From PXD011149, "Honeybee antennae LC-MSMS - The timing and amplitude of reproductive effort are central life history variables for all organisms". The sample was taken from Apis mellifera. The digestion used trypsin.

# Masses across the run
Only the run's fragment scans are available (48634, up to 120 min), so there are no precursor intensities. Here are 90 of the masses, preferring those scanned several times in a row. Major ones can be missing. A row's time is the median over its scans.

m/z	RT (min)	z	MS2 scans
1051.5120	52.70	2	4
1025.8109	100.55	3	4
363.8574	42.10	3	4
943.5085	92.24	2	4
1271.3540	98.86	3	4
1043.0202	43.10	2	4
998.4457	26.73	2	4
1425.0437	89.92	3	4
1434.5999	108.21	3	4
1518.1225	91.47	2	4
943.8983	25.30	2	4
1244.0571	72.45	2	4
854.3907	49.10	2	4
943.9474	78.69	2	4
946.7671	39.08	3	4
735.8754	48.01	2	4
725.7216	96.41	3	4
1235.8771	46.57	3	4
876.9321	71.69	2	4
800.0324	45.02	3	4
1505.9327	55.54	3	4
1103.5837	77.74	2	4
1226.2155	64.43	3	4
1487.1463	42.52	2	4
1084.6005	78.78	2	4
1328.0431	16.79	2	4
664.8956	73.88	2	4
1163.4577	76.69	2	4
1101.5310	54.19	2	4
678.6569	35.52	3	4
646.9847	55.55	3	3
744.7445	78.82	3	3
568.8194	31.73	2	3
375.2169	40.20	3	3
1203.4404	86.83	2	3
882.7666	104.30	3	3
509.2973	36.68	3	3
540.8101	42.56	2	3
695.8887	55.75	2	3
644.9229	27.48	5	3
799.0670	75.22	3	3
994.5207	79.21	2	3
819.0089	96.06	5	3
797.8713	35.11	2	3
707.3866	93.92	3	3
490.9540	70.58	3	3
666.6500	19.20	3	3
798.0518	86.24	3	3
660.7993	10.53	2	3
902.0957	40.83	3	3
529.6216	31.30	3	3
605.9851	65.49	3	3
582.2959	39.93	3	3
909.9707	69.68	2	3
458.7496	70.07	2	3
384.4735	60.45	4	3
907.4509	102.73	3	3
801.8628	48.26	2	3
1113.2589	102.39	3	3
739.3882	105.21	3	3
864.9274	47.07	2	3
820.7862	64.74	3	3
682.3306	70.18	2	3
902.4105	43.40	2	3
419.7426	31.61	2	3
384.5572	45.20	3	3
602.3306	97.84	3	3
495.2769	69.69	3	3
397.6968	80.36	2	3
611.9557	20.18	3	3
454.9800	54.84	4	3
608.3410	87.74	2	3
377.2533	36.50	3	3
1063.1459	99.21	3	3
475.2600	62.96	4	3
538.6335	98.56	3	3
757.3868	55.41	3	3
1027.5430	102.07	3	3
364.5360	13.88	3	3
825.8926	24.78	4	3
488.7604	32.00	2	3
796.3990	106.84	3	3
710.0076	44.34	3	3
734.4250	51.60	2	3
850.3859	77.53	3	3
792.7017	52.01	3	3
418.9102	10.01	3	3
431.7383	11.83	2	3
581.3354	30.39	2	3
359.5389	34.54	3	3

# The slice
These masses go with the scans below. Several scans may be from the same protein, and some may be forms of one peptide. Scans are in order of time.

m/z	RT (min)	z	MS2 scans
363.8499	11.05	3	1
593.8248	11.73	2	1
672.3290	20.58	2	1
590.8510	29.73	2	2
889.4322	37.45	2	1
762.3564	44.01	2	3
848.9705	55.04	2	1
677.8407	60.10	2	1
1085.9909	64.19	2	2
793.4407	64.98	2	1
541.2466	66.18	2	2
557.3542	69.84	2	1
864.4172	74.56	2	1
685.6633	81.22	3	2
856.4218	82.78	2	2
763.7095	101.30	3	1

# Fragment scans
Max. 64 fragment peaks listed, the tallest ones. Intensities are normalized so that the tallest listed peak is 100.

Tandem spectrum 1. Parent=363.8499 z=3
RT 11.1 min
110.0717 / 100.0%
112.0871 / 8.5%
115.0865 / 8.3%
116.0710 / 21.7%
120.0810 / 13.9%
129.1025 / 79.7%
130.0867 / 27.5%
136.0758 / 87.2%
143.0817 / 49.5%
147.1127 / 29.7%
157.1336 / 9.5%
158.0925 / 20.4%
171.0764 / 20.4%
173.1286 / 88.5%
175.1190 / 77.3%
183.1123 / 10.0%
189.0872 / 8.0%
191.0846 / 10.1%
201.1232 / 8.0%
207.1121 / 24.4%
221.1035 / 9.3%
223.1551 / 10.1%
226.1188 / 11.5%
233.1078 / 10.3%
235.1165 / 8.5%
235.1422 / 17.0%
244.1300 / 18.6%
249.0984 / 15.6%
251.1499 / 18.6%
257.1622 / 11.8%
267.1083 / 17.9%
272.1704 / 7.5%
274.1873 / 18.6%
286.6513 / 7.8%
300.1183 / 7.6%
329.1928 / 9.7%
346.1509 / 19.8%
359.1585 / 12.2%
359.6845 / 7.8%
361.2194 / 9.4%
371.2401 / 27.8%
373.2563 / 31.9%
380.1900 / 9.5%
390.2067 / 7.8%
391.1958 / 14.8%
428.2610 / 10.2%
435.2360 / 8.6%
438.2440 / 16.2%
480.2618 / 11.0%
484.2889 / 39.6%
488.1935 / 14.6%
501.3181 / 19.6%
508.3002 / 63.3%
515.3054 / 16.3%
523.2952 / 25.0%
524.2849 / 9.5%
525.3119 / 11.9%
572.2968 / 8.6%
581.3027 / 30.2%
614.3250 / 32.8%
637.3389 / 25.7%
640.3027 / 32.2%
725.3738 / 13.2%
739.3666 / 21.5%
Peak annotations:
175.12  y_1 +R
435.24  y_3 +LM(+15.99)
572.30  y_4 +H
286.65  y_4(2+)
201.12  b_2 +SL
158.09  y_1-NH3
371.24  y_3-CH4SO
508.30  y_4-CH4SO
637.34  y_5-CH4SO
183.11  b_2-H2O
173.13  a_2
380.19  int EHL
110.07  H immonium
112.09  R-NH3 immonium
Peptide call: SLSTEHLM(+15.99)R [90%]
Source protein: Citrate synthase (410059, A0A7M7R5Z7)

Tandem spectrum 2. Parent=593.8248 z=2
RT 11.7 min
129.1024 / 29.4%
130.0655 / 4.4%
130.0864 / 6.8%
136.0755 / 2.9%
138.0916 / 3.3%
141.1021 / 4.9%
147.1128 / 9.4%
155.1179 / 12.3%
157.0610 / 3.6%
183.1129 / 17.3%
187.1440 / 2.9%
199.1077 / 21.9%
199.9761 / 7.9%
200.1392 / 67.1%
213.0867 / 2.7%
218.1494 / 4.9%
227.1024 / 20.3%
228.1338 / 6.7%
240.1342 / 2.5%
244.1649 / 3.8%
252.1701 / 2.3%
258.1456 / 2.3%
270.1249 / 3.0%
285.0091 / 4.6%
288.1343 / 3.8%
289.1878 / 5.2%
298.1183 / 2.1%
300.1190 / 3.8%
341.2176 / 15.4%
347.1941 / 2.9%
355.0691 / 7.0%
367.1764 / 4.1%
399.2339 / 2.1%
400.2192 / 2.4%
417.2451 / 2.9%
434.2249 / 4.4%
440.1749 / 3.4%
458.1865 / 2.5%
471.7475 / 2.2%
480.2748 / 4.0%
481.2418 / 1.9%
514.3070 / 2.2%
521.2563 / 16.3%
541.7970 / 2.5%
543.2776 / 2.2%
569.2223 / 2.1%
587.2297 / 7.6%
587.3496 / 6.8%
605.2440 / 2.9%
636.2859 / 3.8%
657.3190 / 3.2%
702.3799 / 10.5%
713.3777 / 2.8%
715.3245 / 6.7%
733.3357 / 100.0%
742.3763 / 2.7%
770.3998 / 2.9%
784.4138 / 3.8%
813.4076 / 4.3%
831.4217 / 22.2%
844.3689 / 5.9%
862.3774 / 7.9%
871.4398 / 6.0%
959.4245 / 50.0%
Peak annotations:
147.11  y_1 +K
218.15  y_2 +A
289.19  y_3 +A
417.25  y_4 +Q
587.35  y_6 +GI
702.38  y_7 +D
831.42  y_8 +E
228.13  b_2 +NL
657.32  b_6
770.40  b_7 +I
129.10  y_1-H2O
130.09  y_1-NH3
399.23  y_4-H2O
400.22  y_4-NH3
813.41  y_8-H2O
471.75  y_9-NH3(2+)
200.14  a_2
Peptide call: NLKEDGIQAAK [99%]
Source protein: Guanine nucleotide-binding protein G(O) subunit alpha (LOC102656465, A0A7M7MN98)
Probably co-isolated: NLPEPDSSAEK (2+, m/z 593.78): y_3 347.19, y_4 434.22, y_5 521.26, y_6 636.29, y_7 733.34, y_8 862.38, y_9 959.42

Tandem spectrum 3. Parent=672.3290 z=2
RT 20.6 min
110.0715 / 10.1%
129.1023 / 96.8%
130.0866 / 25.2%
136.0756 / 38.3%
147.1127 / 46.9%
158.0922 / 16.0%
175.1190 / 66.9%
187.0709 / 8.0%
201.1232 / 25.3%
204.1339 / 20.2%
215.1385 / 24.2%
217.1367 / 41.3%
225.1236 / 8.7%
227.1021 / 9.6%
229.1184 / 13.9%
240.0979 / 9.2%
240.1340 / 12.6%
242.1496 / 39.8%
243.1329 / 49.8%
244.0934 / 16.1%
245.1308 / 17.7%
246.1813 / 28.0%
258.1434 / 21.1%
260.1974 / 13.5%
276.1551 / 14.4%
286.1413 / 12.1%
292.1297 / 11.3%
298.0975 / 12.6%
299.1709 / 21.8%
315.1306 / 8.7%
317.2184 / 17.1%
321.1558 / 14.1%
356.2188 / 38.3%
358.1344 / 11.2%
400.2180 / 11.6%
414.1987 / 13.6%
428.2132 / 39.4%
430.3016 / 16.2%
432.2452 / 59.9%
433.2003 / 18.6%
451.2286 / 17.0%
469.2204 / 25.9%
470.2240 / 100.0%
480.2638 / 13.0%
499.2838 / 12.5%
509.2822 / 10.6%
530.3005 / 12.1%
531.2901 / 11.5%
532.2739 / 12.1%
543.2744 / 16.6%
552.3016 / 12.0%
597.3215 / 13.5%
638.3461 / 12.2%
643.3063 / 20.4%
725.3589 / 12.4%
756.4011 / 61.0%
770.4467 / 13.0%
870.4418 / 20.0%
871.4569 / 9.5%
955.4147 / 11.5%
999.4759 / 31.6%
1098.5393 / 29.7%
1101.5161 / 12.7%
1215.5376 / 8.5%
Peak annotations:
147.11  y_1 +K
276.16  y_2 +E
552.30  y_4 +YI
1101.52  y_8
955.41  b_7
129.10  y_1-H2O
130.09  y_1-NH3
258.14  y_2-H2O
136.08  Y immonium
Peptide call: KNEEYQYIEK [90%]
Source protein: Carnitine O-palmitoyltransferase 2, mitochondrial (LOC411473, A0A7M7R5J0)

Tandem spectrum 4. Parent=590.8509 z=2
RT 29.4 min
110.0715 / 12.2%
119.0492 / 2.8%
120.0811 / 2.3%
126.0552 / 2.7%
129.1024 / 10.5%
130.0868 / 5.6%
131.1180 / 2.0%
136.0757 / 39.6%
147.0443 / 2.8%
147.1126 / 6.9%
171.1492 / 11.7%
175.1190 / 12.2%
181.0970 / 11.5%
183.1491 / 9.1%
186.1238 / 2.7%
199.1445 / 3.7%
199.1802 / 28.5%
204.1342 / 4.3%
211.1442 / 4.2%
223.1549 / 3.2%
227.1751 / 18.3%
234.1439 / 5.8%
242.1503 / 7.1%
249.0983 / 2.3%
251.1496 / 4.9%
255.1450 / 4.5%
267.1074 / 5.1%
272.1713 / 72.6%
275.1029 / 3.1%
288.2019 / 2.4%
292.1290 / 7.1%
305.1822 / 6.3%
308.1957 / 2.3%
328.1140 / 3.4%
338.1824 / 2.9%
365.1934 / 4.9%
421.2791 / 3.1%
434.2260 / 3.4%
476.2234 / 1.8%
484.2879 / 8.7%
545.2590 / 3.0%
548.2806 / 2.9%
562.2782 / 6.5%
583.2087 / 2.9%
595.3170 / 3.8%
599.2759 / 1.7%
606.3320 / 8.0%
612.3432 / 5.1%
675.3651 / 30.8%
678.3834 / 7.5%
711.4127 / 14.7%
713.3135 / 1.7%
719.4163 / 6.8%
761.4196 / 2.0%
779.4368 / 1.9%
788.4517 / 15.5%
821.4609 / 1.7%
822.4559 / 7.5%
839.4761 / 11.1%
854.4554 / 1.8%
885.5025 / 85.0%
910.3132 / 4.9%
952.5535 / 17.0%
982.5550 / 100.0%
Peak annotations:
147.11  y_1 +K
204.13  y_2 +G
305.18  y_3 +T
434.23  y_4 +E
562.28  y_5 +Q
675.37  y_6 +L
338.18  y_6(2+)
788.45  y_7 +I
885.50  y_8 +P
982.56  y_9 +P
199.14  b_2 +VV
129.10  y_1-H2O
130.09  y_1-NH3
186.12  y_2-H2O
545.26  y_5-NH3
171.15  a_2
183.15  int PI-CO
199.18  int IL-CO
211.14  int PI
227.18  int IL
242.15  int LQ
308.20  int PPI
421.28  int PPIL
678.38  int PPILQE
Peptide call: VVPPILQETGK [99%]
Source protein: Citrate synthase (410059, A0A7M7R5Z7)

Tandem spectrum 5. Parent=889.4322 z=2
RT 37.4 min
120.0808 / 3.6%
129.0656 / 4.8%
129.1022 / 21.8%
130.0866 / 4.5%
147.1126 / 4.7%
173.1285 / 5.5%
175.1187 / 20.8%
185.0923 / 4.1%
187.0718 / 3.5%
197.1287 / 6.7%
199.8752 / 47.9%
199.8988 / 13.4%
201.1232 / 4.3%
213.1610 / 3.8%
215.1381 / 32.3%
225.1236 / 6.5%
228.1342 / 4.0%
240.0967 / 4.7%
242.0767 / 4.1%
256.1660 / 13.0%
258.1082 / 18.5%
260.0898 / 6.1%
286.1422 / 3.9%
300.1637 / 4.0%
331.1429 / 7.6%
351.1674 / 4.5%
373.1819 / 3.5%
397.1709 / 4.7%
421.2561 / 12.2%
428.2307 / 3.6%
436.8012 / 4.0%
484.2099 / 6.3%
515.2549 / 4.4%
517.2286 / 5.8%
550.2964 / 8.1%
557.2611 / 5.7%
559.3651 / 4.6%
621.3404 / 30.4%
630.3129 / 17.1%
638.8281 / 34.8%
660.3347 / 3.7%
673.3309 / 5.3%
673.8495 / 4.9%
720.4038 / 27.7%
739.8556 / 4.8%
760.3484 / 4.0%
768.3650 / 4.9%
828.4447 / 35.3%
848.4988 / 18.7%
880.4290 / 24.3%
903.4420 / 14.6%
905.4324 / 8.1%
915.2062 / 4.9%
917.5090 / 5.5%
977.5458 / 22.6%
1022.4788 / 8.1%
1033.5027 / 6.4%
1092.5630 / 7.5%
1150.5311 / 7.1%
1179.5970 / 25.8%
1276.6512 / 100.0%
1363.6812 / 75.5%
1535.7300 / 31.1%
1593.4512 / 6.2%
Peak annotations:
175.12  y_1 +R
421.26  y_3 +FV
550.30  y_4 +E
621.34  y_5 +A
720.40  y_6 +V
848.50  y_7 +K
977.55  y_8 +E
1092.56  y_9 +D
1179.60  y_10 +S
1276.65  y_11 +P
638.83  y_11(2+)
1363.68  y_12 +S
739.86  y_13(2+) +D
1535.73  y_14 +G
768.37  y_14(2+)
630.31  y_11-NH3(2+)
673.33  y_12-H2O(2+)
225.12  b_2-H2O
397.17  b_4-H2O
484.21  b_5-H2O
215.14  a_2
880.43  parent-H2O(2+)
185.09  int SP
120.08  F immonium
Peptide call: EIGDSPSDEKVAEFVR [99%]
Source protein: Citrate synthase (410059, A0A7M7R5Z7)

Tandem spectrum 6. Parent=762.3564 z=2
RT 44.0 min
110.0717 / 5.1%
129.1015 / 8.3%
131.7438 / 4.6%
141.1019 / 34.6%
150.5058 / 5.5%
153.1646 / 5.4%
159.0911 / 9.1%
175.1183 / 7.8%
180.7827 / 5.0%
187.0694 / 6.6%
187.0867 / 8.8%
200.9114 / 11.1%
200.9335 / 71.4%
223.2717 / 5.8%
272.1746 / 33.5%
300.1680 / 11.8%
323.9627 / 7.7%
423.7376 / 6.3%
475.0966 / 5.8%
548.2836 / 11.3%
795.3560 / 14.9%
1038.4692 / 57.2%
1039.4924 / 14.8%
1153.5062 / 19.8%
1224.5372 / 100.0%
Peak annotations:
175.12  y_1 +R
795.36  y_6
1038.47  y_9 +SGV
1153.51  y_10 +D
1224.54  y_11 +A
300.17  b_2 +LW
272.17  a_2
187.07  int AD
159.09  W immonium
Peptide call: LWADSGVQQC(+57.02)FGR [90%]
Source protein: Guanine nucleotide-binding protein G(O) subunit alpha (LOC102656465, A0A7M7MN98)

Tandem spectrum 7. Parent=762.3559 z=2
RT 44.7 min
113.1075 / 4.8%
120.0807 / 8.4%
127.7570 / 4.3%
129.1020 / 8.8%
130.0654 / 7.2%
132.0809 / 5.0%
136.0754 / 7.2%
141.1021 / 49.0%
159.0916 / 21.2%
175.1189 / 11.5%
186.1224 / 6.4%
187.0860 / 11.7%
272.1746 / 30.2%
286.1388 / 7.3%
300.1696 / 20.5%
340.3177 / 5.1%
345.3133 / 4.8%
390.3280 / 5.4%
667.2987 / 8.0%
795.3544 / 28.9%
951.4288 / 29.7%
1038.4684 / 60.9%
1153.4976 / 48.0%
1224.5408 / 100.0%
Same precursor as scan 6. The peaks in common include that scan's b_2, y_1, y_6, y_9, y_10 and y_11.
Peak annotations:
175.12  y_1 +R
667.30  y_5
795.35  y_6 +Q
951.43  y_8 +GV
1038.47  y_9 +S
1153.50  y_10 +D
1224.54  y_11 +A
300.17  b_2 +LW
272.17  a_2
120.08  F immonium
159.09  W immonium
Peptide call: LWADSGVQQC(+57.02)FGR [99%]
Source protein: Guanine nucleotide-binding protein G(O) subunit alpha (LOC102656465, A0A7M7MN98)

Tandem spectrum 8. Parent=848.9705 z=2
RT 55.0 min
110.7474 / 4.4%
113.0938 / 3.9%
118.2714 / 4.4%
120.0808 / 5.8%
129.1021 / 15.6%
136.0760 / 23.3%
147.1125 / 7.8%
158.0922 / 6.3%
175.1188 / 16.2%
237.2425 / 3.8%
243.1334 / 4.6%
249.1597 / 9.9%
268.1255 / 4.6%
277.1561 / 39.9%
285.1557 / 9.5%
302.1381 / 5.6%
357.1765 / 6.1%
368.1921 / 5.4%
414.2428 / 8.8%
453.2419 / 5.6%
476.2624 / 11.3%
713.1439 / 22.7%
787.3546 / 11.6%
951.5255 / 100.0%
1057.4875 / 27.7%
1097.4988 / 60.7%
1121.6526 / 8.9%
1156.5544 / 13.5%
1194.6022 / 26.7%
Peak annotations:
175.12  y_1 +R
414.24  y_4 +PAA
951.53  y_9
476.26  y_9(2+)
1194.60  y_11 +NE
277.16  b_2 +IY
158.09  y_1-NH3
249.16  a_2
357.18  int LNE
136.08  Y immonium
Peptide call: IYILNEPPETLPAAR [70%]
Source protein: Fatty acyl-CoA reductase (LOC552110, A0A7M7MSC1), if the peptide is right

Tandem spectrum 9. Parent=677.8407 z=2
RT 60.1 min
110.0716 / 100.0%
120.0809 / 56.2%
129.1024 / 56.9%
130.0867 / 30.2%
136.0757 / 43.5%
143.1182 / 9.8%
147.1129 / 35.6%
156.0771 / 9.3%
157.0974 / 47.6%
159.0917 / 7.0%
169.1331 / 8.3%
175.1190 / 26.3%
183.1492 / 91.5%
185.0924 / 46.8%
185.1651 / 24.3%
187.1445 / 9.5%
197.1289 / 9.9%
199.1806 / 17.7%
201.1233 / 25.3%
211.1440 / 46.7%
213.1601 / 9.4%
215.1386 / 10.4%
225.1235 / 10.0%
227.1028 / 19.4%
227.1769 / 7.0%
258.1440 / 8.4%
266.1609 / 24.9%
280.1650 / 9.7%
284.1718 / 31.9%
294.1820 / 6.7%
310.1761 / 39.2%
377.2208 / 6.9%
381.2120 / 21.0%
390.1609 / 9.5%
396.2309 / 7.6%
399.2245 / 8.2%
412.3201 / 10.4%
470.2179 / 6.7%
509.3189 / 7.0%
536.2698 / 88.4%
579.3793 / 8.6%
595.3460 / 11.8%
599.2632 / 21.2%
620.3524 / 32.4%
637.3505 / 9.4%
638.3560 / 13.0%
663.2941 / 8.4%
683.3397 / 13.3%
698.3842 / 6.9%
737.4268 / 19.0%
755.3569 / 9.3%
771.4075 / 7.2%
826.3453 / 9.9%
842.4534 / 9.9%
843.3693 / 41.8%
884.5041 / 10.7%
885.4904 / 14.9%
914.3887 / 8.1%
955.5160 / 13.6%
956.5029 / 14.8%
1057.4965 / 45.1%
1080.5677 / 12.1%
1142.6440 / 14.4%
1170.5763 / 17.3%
Peak annotations:
147.11  y_1 +K
310.18  y_2 +Y
536.27  y_4 +PE
683.34  y_5 +F
843.37  y_6 +C(+57.02)
1057.50  y_8 +TI
1170.58  y_9 +L
185.09  b_2 +SP
399.22  b_4 +LT
129.10  y_1-H2O
130.09  y_1-NH3
826.35  y_6-NH3
470.22  y_7-NH3(2+)
280.17  b_3-H2O
381.21  b_4-H2O
157.10  a_2
120.08  F immonium
136.08  Y immonium
Peptide call: SPLTIC(+57.02)FPEYK [99%]
Source protein: a variant or close relative of Guanine nucleotide-binding protein G(O) subunit alpha (LOC102656465, A0A7M7MN98)

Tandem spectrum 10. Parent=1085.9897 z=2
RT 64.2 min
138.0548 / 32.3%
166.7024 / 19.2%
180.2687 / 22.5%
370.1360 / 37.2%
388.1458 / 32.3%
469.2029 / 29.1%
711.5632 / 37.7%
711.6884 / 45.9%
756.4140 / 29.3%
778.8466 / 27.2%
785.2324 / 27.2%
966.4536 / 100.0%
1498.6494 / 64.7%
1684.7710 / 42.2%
Peak annotations:
966.45  y_7
1498.65  y_12
1684.77  y_14 +SV
388.15  b_4
370.14  b_4-H2O
469.20  b_5-H2O
Peptide call: DGNTVSVDSSKDWAWNFSR [60%]
Source protein: Citrate synthase (410059, A0A7M7R5Z7), if the peptide is right

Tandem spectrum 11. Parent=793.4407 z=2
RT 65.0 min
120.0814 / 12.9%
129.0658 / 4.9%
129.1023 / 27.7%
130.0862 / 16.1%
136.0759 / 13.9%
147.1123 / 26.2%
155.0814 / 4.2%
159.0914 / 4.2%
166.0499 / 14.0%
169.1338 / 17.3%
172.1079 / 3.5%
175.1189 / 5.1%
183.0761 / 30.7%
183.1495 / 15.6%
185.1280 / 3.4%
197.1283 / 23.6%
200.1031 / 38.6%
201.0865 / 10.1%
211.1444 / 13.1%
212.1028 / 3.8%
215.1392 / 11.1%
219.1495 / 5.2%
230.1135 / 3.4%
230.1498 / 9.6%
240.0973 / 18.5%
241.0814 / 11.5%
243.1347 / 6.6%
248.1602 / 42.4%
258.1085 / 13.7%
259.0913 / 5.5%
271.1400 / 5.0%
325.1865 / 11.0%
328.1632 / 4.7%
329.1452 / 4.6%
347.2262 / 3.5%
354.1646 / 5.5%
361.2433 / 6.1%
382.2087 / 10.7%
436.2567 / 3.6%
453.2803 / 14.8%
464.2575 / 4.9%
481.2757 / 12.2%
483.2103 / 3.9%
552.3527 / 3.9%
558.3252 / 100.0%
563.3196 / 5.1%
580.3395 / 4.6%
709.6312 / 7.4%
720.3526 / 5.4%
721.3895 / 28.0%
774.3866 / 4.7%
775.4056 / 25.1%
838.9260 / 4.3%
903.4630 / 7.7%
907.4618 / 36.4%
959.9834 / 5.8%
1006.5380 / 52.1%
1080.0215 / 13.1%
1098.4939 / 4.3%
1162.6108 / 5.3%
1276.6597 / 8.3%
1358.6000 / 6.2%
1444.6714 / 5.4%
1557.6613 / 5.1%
Peak annotations:
147.11  y_1 +K
347.23  y_3 +SI
558.33  y_6 +PGG
721.39  y_7 +Y
907.46  y_8 +W
1006.54  y_9 +V
1162.61  y_11 +GV
1276.66  y_12 +N
197.13  b_2 +VP
481.28  b_5 +LNG
580.34  b_6 +V
129.10  y_1-H2O
130.09  y_1-NH3
464.26  b_5-NH3
563.32  b_6-NH3
169.13  a_2
453.28  a_5
552.35  a_6
155.08  int PG
183.15  int PL-CO
211.14  int PL
212.10  int PGG
271.14  int NGV
325.19  int PLN
382.21  int PLNG
136.08  Y immonium
159.09  W immonium
Peptide call: VPLNGVVWYPGGSIK [99%]
Source protein: Fatty acyl-CoA reductase (LOC552110, A0A7M7MSC1)

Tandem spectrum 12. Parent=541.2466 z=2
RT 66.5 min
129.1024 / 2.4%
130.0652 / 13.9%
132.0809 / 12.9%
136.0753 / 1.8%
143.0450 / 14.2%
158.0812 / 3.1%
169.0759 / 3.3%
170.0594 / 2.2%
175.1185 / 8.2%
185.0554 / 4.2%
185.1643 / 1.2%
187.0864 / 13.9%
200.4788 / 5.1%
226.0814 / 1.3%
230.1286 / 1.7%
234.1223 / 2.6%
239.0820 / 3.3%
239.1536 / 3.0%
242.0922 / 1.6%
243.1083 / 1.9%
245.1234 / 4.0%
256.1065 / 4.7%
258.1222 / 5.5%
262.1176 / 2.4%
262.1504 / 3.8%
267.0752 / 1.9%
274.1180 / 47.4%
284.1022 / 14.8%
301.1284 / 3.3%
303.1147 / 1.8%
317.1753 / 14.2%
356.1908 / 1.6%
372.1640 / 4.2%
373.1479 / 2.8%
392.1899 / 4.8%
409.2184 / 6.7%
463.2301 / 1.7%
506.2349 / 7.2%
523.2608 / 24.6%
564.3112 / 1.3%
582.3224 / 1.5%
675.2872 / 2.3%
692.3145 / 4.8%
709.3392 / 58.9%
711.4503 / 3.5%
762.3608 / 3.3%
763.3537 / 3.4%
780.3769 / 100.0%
Peak annotations:
175.12  y_1 +R
262.15  y_2 +S
409.22  y_3 +F
523.26  y_4 +N
709.34  y_5 +W
780.38  y_6 +A
373.15  b_3 +DWA
245.12  y_2-NH3
392.19  y_3-NH3
506.23  y_4-NH3
692.31  y_5-NH3
762.36  y_6-H2O
763.35  y_6-NH3
284.10  b_2-H2O
274.12  a_2
230.13  int WA-CO
234.12  int NF-CO
258.12  int WA
262.12  int NF
301.13  int WN
372.16  int AWN
Peptide call: DWAWNFSR [99%]
Source protein: Citrate synthase (410059, A0A7M7R5Z7)

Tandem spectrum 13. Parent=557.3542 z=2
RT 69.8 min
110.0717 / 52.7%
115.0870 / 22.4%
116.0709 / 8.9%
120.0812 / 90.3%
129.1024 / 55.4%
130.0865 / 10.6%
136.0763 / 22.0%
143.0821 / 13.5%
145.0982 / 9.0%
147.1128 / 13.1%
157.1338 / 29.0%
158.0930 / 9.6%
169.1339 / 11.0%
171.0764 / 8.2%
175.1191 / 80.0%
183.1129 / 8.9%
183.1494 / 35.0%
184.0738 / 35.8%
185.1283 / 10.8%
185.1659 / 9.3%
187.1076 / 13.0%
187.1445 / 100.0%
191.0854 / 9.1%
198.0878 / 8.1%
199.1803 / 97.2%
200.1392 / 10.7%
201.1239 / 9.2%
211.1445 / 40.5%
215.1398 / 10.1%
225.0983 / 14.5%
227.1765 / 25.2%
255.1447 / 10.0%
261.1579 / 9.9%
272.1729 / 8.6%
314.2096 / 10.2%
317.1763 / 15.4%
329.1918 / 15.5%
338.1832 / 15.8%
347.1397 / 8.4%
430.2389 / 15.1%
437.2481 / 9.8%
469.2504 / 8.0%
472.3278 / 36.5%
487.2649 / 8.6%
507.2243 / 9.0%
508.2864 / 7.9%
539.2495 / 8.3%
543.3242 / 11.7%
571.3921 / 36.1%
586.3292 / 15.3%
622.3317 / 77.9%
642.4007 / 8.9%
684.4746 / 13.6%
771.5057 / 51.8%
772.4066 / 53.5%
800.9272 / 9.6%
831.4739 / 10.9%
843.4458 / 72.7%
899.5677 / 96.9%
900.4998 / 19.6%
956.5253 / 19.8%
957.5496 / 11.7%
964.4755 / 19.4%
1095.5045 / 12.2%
Peak annotations:
175.12  y_1 +R
472.33  y_4 +AIL
571.39  y_5 +V
684.47  y_6 +L
771.51  y_7 +S
899.57  y_8 +Q
215.14  b_2 +TI
543.32  b_5 +QSL
158.09  y_1-NH3
187.14  a_2
Peptide call: TIQSLVAILR [99%]
Source protein: Guanine nucleotide-binding protein G(O) subunit alpha (LOC102656465, A0A7M7MN98)

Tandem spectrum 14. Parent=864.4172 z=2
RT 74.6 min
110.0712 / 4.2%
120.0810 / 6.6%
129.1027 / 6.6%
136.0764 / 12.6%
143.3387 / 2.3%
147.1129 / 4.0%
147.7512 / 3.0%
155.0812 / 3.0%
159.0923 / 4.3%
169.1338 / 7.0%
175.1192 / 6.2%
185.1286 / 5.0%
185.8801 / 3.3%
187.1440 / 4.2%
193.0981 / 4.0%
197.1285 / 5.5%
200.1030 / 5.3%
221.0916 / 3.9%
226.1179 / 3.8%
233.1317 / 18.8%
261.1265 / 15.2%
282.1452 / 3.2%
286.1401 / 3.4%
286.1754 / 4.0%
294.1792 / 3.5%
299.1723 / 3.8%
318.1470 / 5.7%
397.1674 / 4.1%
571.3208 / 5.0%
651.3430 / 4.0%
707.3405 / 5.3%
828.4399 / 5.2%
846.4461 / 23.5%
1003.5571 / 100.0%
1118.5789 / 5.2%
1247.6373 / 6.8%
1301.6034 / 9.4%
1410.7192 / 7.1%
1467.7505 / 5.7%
Peak annotations:
175.12  y_1 +R
1003.56  y_8
1118.58  y_9 +D
1247.64  y_10 +E
261.13  b_2 +M(+15.99)L
318.15  b_3 +G
197.13  b_2-CH4SO
233.13  a_2
193.10  int GY-CO
221.09  int GY
226.12  int PQ
120.08  F immonium
136.08  Y immonium
Peptide call: M(+15.99)LGYEDPQFTELLR [90%]
Source protein: Citrate synthase (410059, A0A7M7R5Z7)

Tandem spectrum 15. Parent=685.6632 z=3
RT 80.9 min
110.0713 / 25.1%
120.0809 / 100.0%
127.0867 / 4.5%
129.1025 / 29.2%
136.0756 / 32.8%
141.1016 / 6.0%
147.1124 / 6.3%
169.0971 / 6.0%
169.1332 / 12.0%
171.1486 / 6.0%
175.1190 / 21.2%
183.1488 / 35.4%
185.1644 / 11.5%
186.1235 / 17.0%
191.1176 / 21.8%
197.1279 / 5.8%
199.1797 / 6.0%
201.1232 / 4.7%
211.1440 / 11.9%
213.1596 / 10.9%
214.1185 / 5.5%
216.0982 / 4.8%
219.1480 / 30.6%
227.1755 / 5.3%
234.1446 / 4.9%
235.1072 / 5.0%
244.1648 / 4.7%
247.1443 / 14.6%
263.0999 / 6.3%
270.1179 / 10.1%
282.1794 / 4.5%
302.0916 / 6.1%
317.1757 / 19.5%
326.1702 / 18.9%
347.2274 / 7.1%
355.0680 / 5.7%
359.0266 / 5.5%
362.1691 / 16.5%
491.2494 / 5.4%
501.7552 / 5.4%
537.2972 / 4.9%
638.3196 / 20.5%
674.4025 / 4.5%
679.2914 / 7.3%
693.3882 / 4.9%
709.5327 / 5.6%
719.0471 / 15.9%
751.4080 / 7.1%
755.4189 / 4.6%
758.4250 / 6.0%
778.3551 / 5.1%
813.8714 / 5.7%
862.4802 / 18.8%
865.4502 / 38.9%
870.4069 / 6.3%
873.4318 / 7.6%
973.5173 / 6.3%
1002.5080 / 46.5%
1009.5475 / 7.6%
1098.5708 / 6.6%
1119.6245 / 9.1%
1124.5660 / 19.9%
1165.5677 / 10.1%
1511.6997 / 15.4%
Peak annotations:
175.12  y_1 +R
491.25  y_4 +NTT
638.32  y_5 +F
751.41  y_6 +L
865.45  y_7 +N
1002.51  y_8 +H
501.76  y_8(2+)
1165.57  y_9 +Y
1511.70  y_12 +MSQ
813.87  y_13(2+) +D
870.41  y_14(2+) +L
191.12  a_2
183.15  int PL-CO
211.14  int PL
216.10  int SQ
326.17  int PLD
110.07  H immonium
120.08  F immonium
136.08  Y immonium
Peptide call: AFPLDMSQYHNLFNTTR [99%]
Source protein: Carnitine O-palmitoyltransferase 2, mitochondrial (LOC411473, A0A7M7R5J0)
Probably co-isolated: VFDFSTLDVISK (2+, m/z 685.86): y_1 147.11, y_2 234.14, b_2 247.14, y_3 347.23, b_3 362.17, y_6 674.40, y_8 862.48, y_9 1009.55

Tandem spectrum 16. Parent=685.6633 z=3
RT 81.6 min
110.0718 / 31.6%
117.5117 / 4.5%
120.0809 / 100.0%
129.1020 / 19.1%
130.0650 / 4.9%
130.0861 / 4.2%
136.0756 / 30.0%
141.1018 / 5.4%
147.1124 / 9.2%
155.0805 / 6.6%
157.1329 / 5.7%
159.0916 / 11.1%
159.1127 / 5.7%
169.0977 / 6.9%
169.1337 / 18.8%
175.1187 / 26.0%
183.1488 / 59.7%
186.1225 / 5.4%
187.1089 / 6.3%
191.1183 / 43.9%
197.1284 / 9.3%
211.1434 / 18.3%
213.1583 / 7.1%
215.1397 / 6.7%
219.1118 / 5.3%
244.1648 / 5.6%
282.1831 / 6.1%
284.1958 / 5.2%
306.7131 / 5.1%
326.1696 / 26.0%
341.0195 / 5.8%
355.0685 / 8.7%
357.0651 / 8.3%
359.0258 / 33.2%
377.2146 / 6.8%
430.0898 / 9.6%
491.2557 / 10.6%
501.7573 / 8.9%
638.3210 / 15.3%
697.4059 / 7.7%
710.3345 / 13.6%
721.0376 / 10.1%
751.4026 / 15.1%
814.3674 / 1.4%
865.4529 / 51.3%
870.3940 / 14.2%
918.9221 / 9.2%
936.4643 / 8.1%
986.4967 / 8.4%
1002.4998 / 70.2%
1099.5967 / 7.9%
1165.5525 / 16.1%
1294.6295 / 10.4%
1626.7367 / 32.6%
Same precursor as scan 15. Shared peaks include that scan's y_1, y_4, y_5, y_6, y_7, y_8, y_8(2+) and y_9.
Peak annotations:
175.12  y_1 +R
377.21  y_3 +TT
491.26  y_4 +N
638.32  y_5 +F
751.40  y_6 +L
865.45  y_7 +N
1002.50  y_8 +H
501.76  y_8(2+)
1165.55  y_9 +Y
1626.74  y_13
918.92  y_15(2+) +PL
219.11  b_2 +AF
191.12  a_2
183.15  int PL-CO
211.14  int PL
326.17  int PLD
110.07  H immonium
120.08  F immonium
136.08  Y immonium
Peptide call: AFPLDMSQYHNLFNTTR [99%]
Source protein: Carnitine O-palmitoyltransferase 2, mitochondrial (LOC411473, A0A7M7R5J0)

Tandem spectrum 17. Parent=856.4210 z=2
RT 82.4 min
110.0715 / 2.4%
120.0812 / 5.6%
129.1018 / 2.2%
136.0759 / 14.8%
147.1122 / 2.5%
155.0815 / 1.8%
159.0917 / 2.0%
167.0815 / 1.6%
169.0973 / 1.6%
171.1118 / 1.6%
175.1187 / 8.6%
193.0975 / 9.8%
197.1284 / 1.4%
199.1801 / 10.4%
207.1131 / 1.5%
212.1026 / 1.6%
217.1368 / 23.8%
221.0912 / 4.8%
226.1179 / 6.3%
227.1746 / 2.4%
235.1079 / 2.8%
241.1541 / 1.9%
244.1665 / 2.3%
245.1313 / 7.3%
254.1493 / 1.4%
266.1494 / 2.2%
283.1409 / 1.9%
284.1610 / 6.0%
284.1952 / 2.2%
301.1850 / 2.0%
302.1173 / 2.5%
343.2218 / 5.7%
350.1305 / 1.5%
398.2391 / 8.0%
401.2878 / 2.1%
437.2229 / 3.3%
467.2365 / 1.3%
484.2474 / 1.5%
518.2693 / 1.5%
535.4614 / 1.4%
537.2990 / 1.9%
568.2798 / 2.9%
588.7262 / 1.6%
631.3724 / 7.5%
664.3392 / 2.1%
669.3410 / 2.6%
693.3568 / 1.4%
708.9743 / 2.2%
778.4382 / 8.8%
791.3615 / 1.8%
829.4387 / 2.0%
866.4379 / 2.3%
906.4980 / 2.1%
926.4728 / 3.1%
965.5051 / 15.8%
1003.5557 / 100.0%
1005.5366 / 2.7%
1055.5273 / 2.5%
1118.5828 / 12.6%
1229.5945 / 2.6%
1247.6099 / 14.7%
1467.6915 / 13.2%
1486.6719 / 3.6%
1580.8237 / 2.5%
Against scan 14, this peptide measures about 15.99 Da lighter. Shared peaks include that scan's y_1, y_8, y_9 and y_10. Shifted by that mass: scan 14's b_2 to 245.13.
Peak annotations:
175.12  y_1 +R
401.29  y_3 +LL
631.37  y_5 +TE
778.44  y_6 +F
906.50  y_7 +Q
1003.56  y_8 +P
1118.58  y_9 +D
1247.61  y_10 +E
1467.69  y_12 +GY
1580.82  y_13 +L
245.13  b_2 +ML
1229.59  y_10-H2O
217.14  a_2
171.11  int LG
193.10  int GY-CO
199.18  int LL-CO
221.09  int GY
226.12  int PQ
227.17  int LL
120.08  F immonium
136.08  Y immonium
Peptide call: MLGYEDPQFTELLR [99%]
Source protein: Citrate synthase (410059, A0A7M7R5Z7)

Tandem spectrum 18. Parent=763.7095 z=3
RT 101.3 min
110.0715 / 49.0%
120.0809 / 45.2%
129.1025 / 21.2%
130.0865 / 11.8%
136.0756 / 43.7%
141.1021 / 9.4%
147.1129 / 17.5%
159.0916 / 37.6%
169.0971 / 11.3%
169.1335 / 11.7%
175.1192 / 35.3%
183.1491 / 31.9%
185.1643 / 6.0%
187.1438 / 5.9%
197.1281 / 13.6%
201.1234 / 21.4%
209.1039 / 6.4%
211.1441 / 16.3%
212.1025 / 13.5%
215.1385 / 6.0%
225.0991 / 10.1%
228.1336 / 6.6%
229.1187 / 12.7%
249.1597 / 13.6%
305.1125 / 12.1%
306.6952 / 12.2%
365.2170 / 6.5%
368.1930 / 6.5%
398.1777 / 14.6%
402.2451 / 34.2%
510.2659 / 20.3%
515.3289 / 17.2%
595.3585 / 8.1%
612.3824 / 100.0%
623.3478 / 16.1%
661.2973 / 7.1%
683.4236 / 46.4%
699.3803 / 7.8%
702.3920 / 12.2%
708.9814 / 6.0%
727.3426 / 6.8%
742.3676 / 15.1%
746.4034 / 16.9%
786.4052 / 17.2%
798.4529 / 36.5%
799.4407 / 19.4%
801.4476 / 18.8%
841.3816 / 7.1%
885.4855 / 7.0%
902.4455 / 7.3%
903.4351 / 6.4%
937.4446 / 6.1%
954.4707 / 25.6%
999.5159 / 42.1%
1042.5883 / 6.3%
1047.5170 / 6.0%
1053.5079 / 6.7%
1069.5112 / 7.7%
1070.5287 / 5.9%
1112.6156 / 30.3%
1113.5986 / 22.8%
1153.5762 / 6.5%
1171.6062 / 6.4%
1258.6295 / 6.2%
Peak annotations:
147.11  y_1 +K
661.30  y_5
902.45  y_7 +LQ
1171.61  y_10 +GVL
1258.63  y_11 +S
212.10  b_2 +NP
398.18  b_3 +W
129.10  y_1-H2O
130.09  y_1-NH3
937.44  y_17-H2O(2+)
742.37  b_14-NH3(2+)
110.07  H immonium
136.08  Y immonium
159.09  W immonium
Peptide call: NPWPNVDAHSGVLLQYYGMK [90%]
Source protein: Citrate synthase (410059, A0A7M7R5Z7)

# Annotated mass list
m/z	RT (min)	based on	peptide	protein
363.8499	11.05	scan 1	SLSTEHLM(+15.99)R	Citrate synthase (A0A7M7R5Z7)
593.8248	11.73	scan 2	NLKEDGIQAAK	Guanine nucleotide-binding protein G(O) subunit alpha (A0A7M7MN98)
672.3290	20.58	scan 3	KNEEYQYIEK	Carnitine O-palmitoyltransferase 2, mitochondrial (A0A7M7R5J0)
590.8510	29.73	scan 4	VVPPILQETGK	Citrate synthase (A0A7M7R5Z7)
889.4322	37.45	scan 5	EIGDSPSDEKVAEFVR	Citrate synthase (A0A7M7R5Z7)
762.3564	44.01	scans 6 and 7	LWADSGVQQC(+57.02)FGR	Guanine nucleotide-binding protein G(O) subunit alpha (A0A7M7MN98)
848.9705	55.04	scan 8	IYILNEPPETLPAAR (uncertain)	Fatty acyl-CoA reductase (A0A7M7MSC1), if the peptide is right
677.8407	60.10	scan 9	SPLTIC(+57.02)FPEYK	a variant or close relative of Guanine nucleotide-binding protein G(O) subunit alpha (A0A7M7MN98)
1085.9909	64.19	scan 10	DGNTVSVDSSKDWAWNFSR (uncertain)	Citrate synthase (A0A7M7R5Z7), if the peptide is right
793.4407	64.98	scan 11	VPLNGVVWYPGGSIK	Fatty acyl-CoA reductase (A0A7M7MSC1)
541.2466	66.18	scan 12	DWAWNFSR	Citrate synthase (A0A7M7R5Z7)
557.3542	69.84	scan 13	TIQSLVAILR	Guanine nucleotide-binding protein G(O) subunit alpha (A0A7M7MN98)
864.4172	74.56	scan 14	M(+15.99)LGYEDPQFTELLR	Citrate synthase (A0A7M7R5Z7)
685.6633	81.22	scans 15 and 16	AFPLDMSQYHNLFNTTR	Carnitine O-palmitoyltransferase 2, mitochondrial (A0A7M7R5J0)
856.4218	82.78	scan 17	MLGYEDPQFTELLR	Citrate synthase (A0A7M7R5Z7)
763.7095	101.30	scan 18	NPWPNVDAHSGVLLQYYGMK	Citrate synthase (A0A7M7R5Z7)

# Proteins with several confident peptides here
- Scans 1, 4, 5, 12, 14, 17 and 18: 6 peptides of Citrate synthase (410059, A0A7M7R5Z7). These scans cover residues 234-255, 317-332, 382-392, 395-414 and 450-458 of its 462 residues. Scan 10 may belong here too.
- Scans 2, 6, 7, 9 and 13: 4 peptides of Guanine nucleotide-binding protein G(O) subunit alpha (LOC102656465, A0A7M7MN98) or of its close relatives.
- Scans 3, 15 and 16: 2 peptides of Carnitine O-palmitoyltransferase 2, mitochondrial (LOC411473, A0A7M7R5J0). These scans cover residues 35-44 and 216-232 of its 662 residues.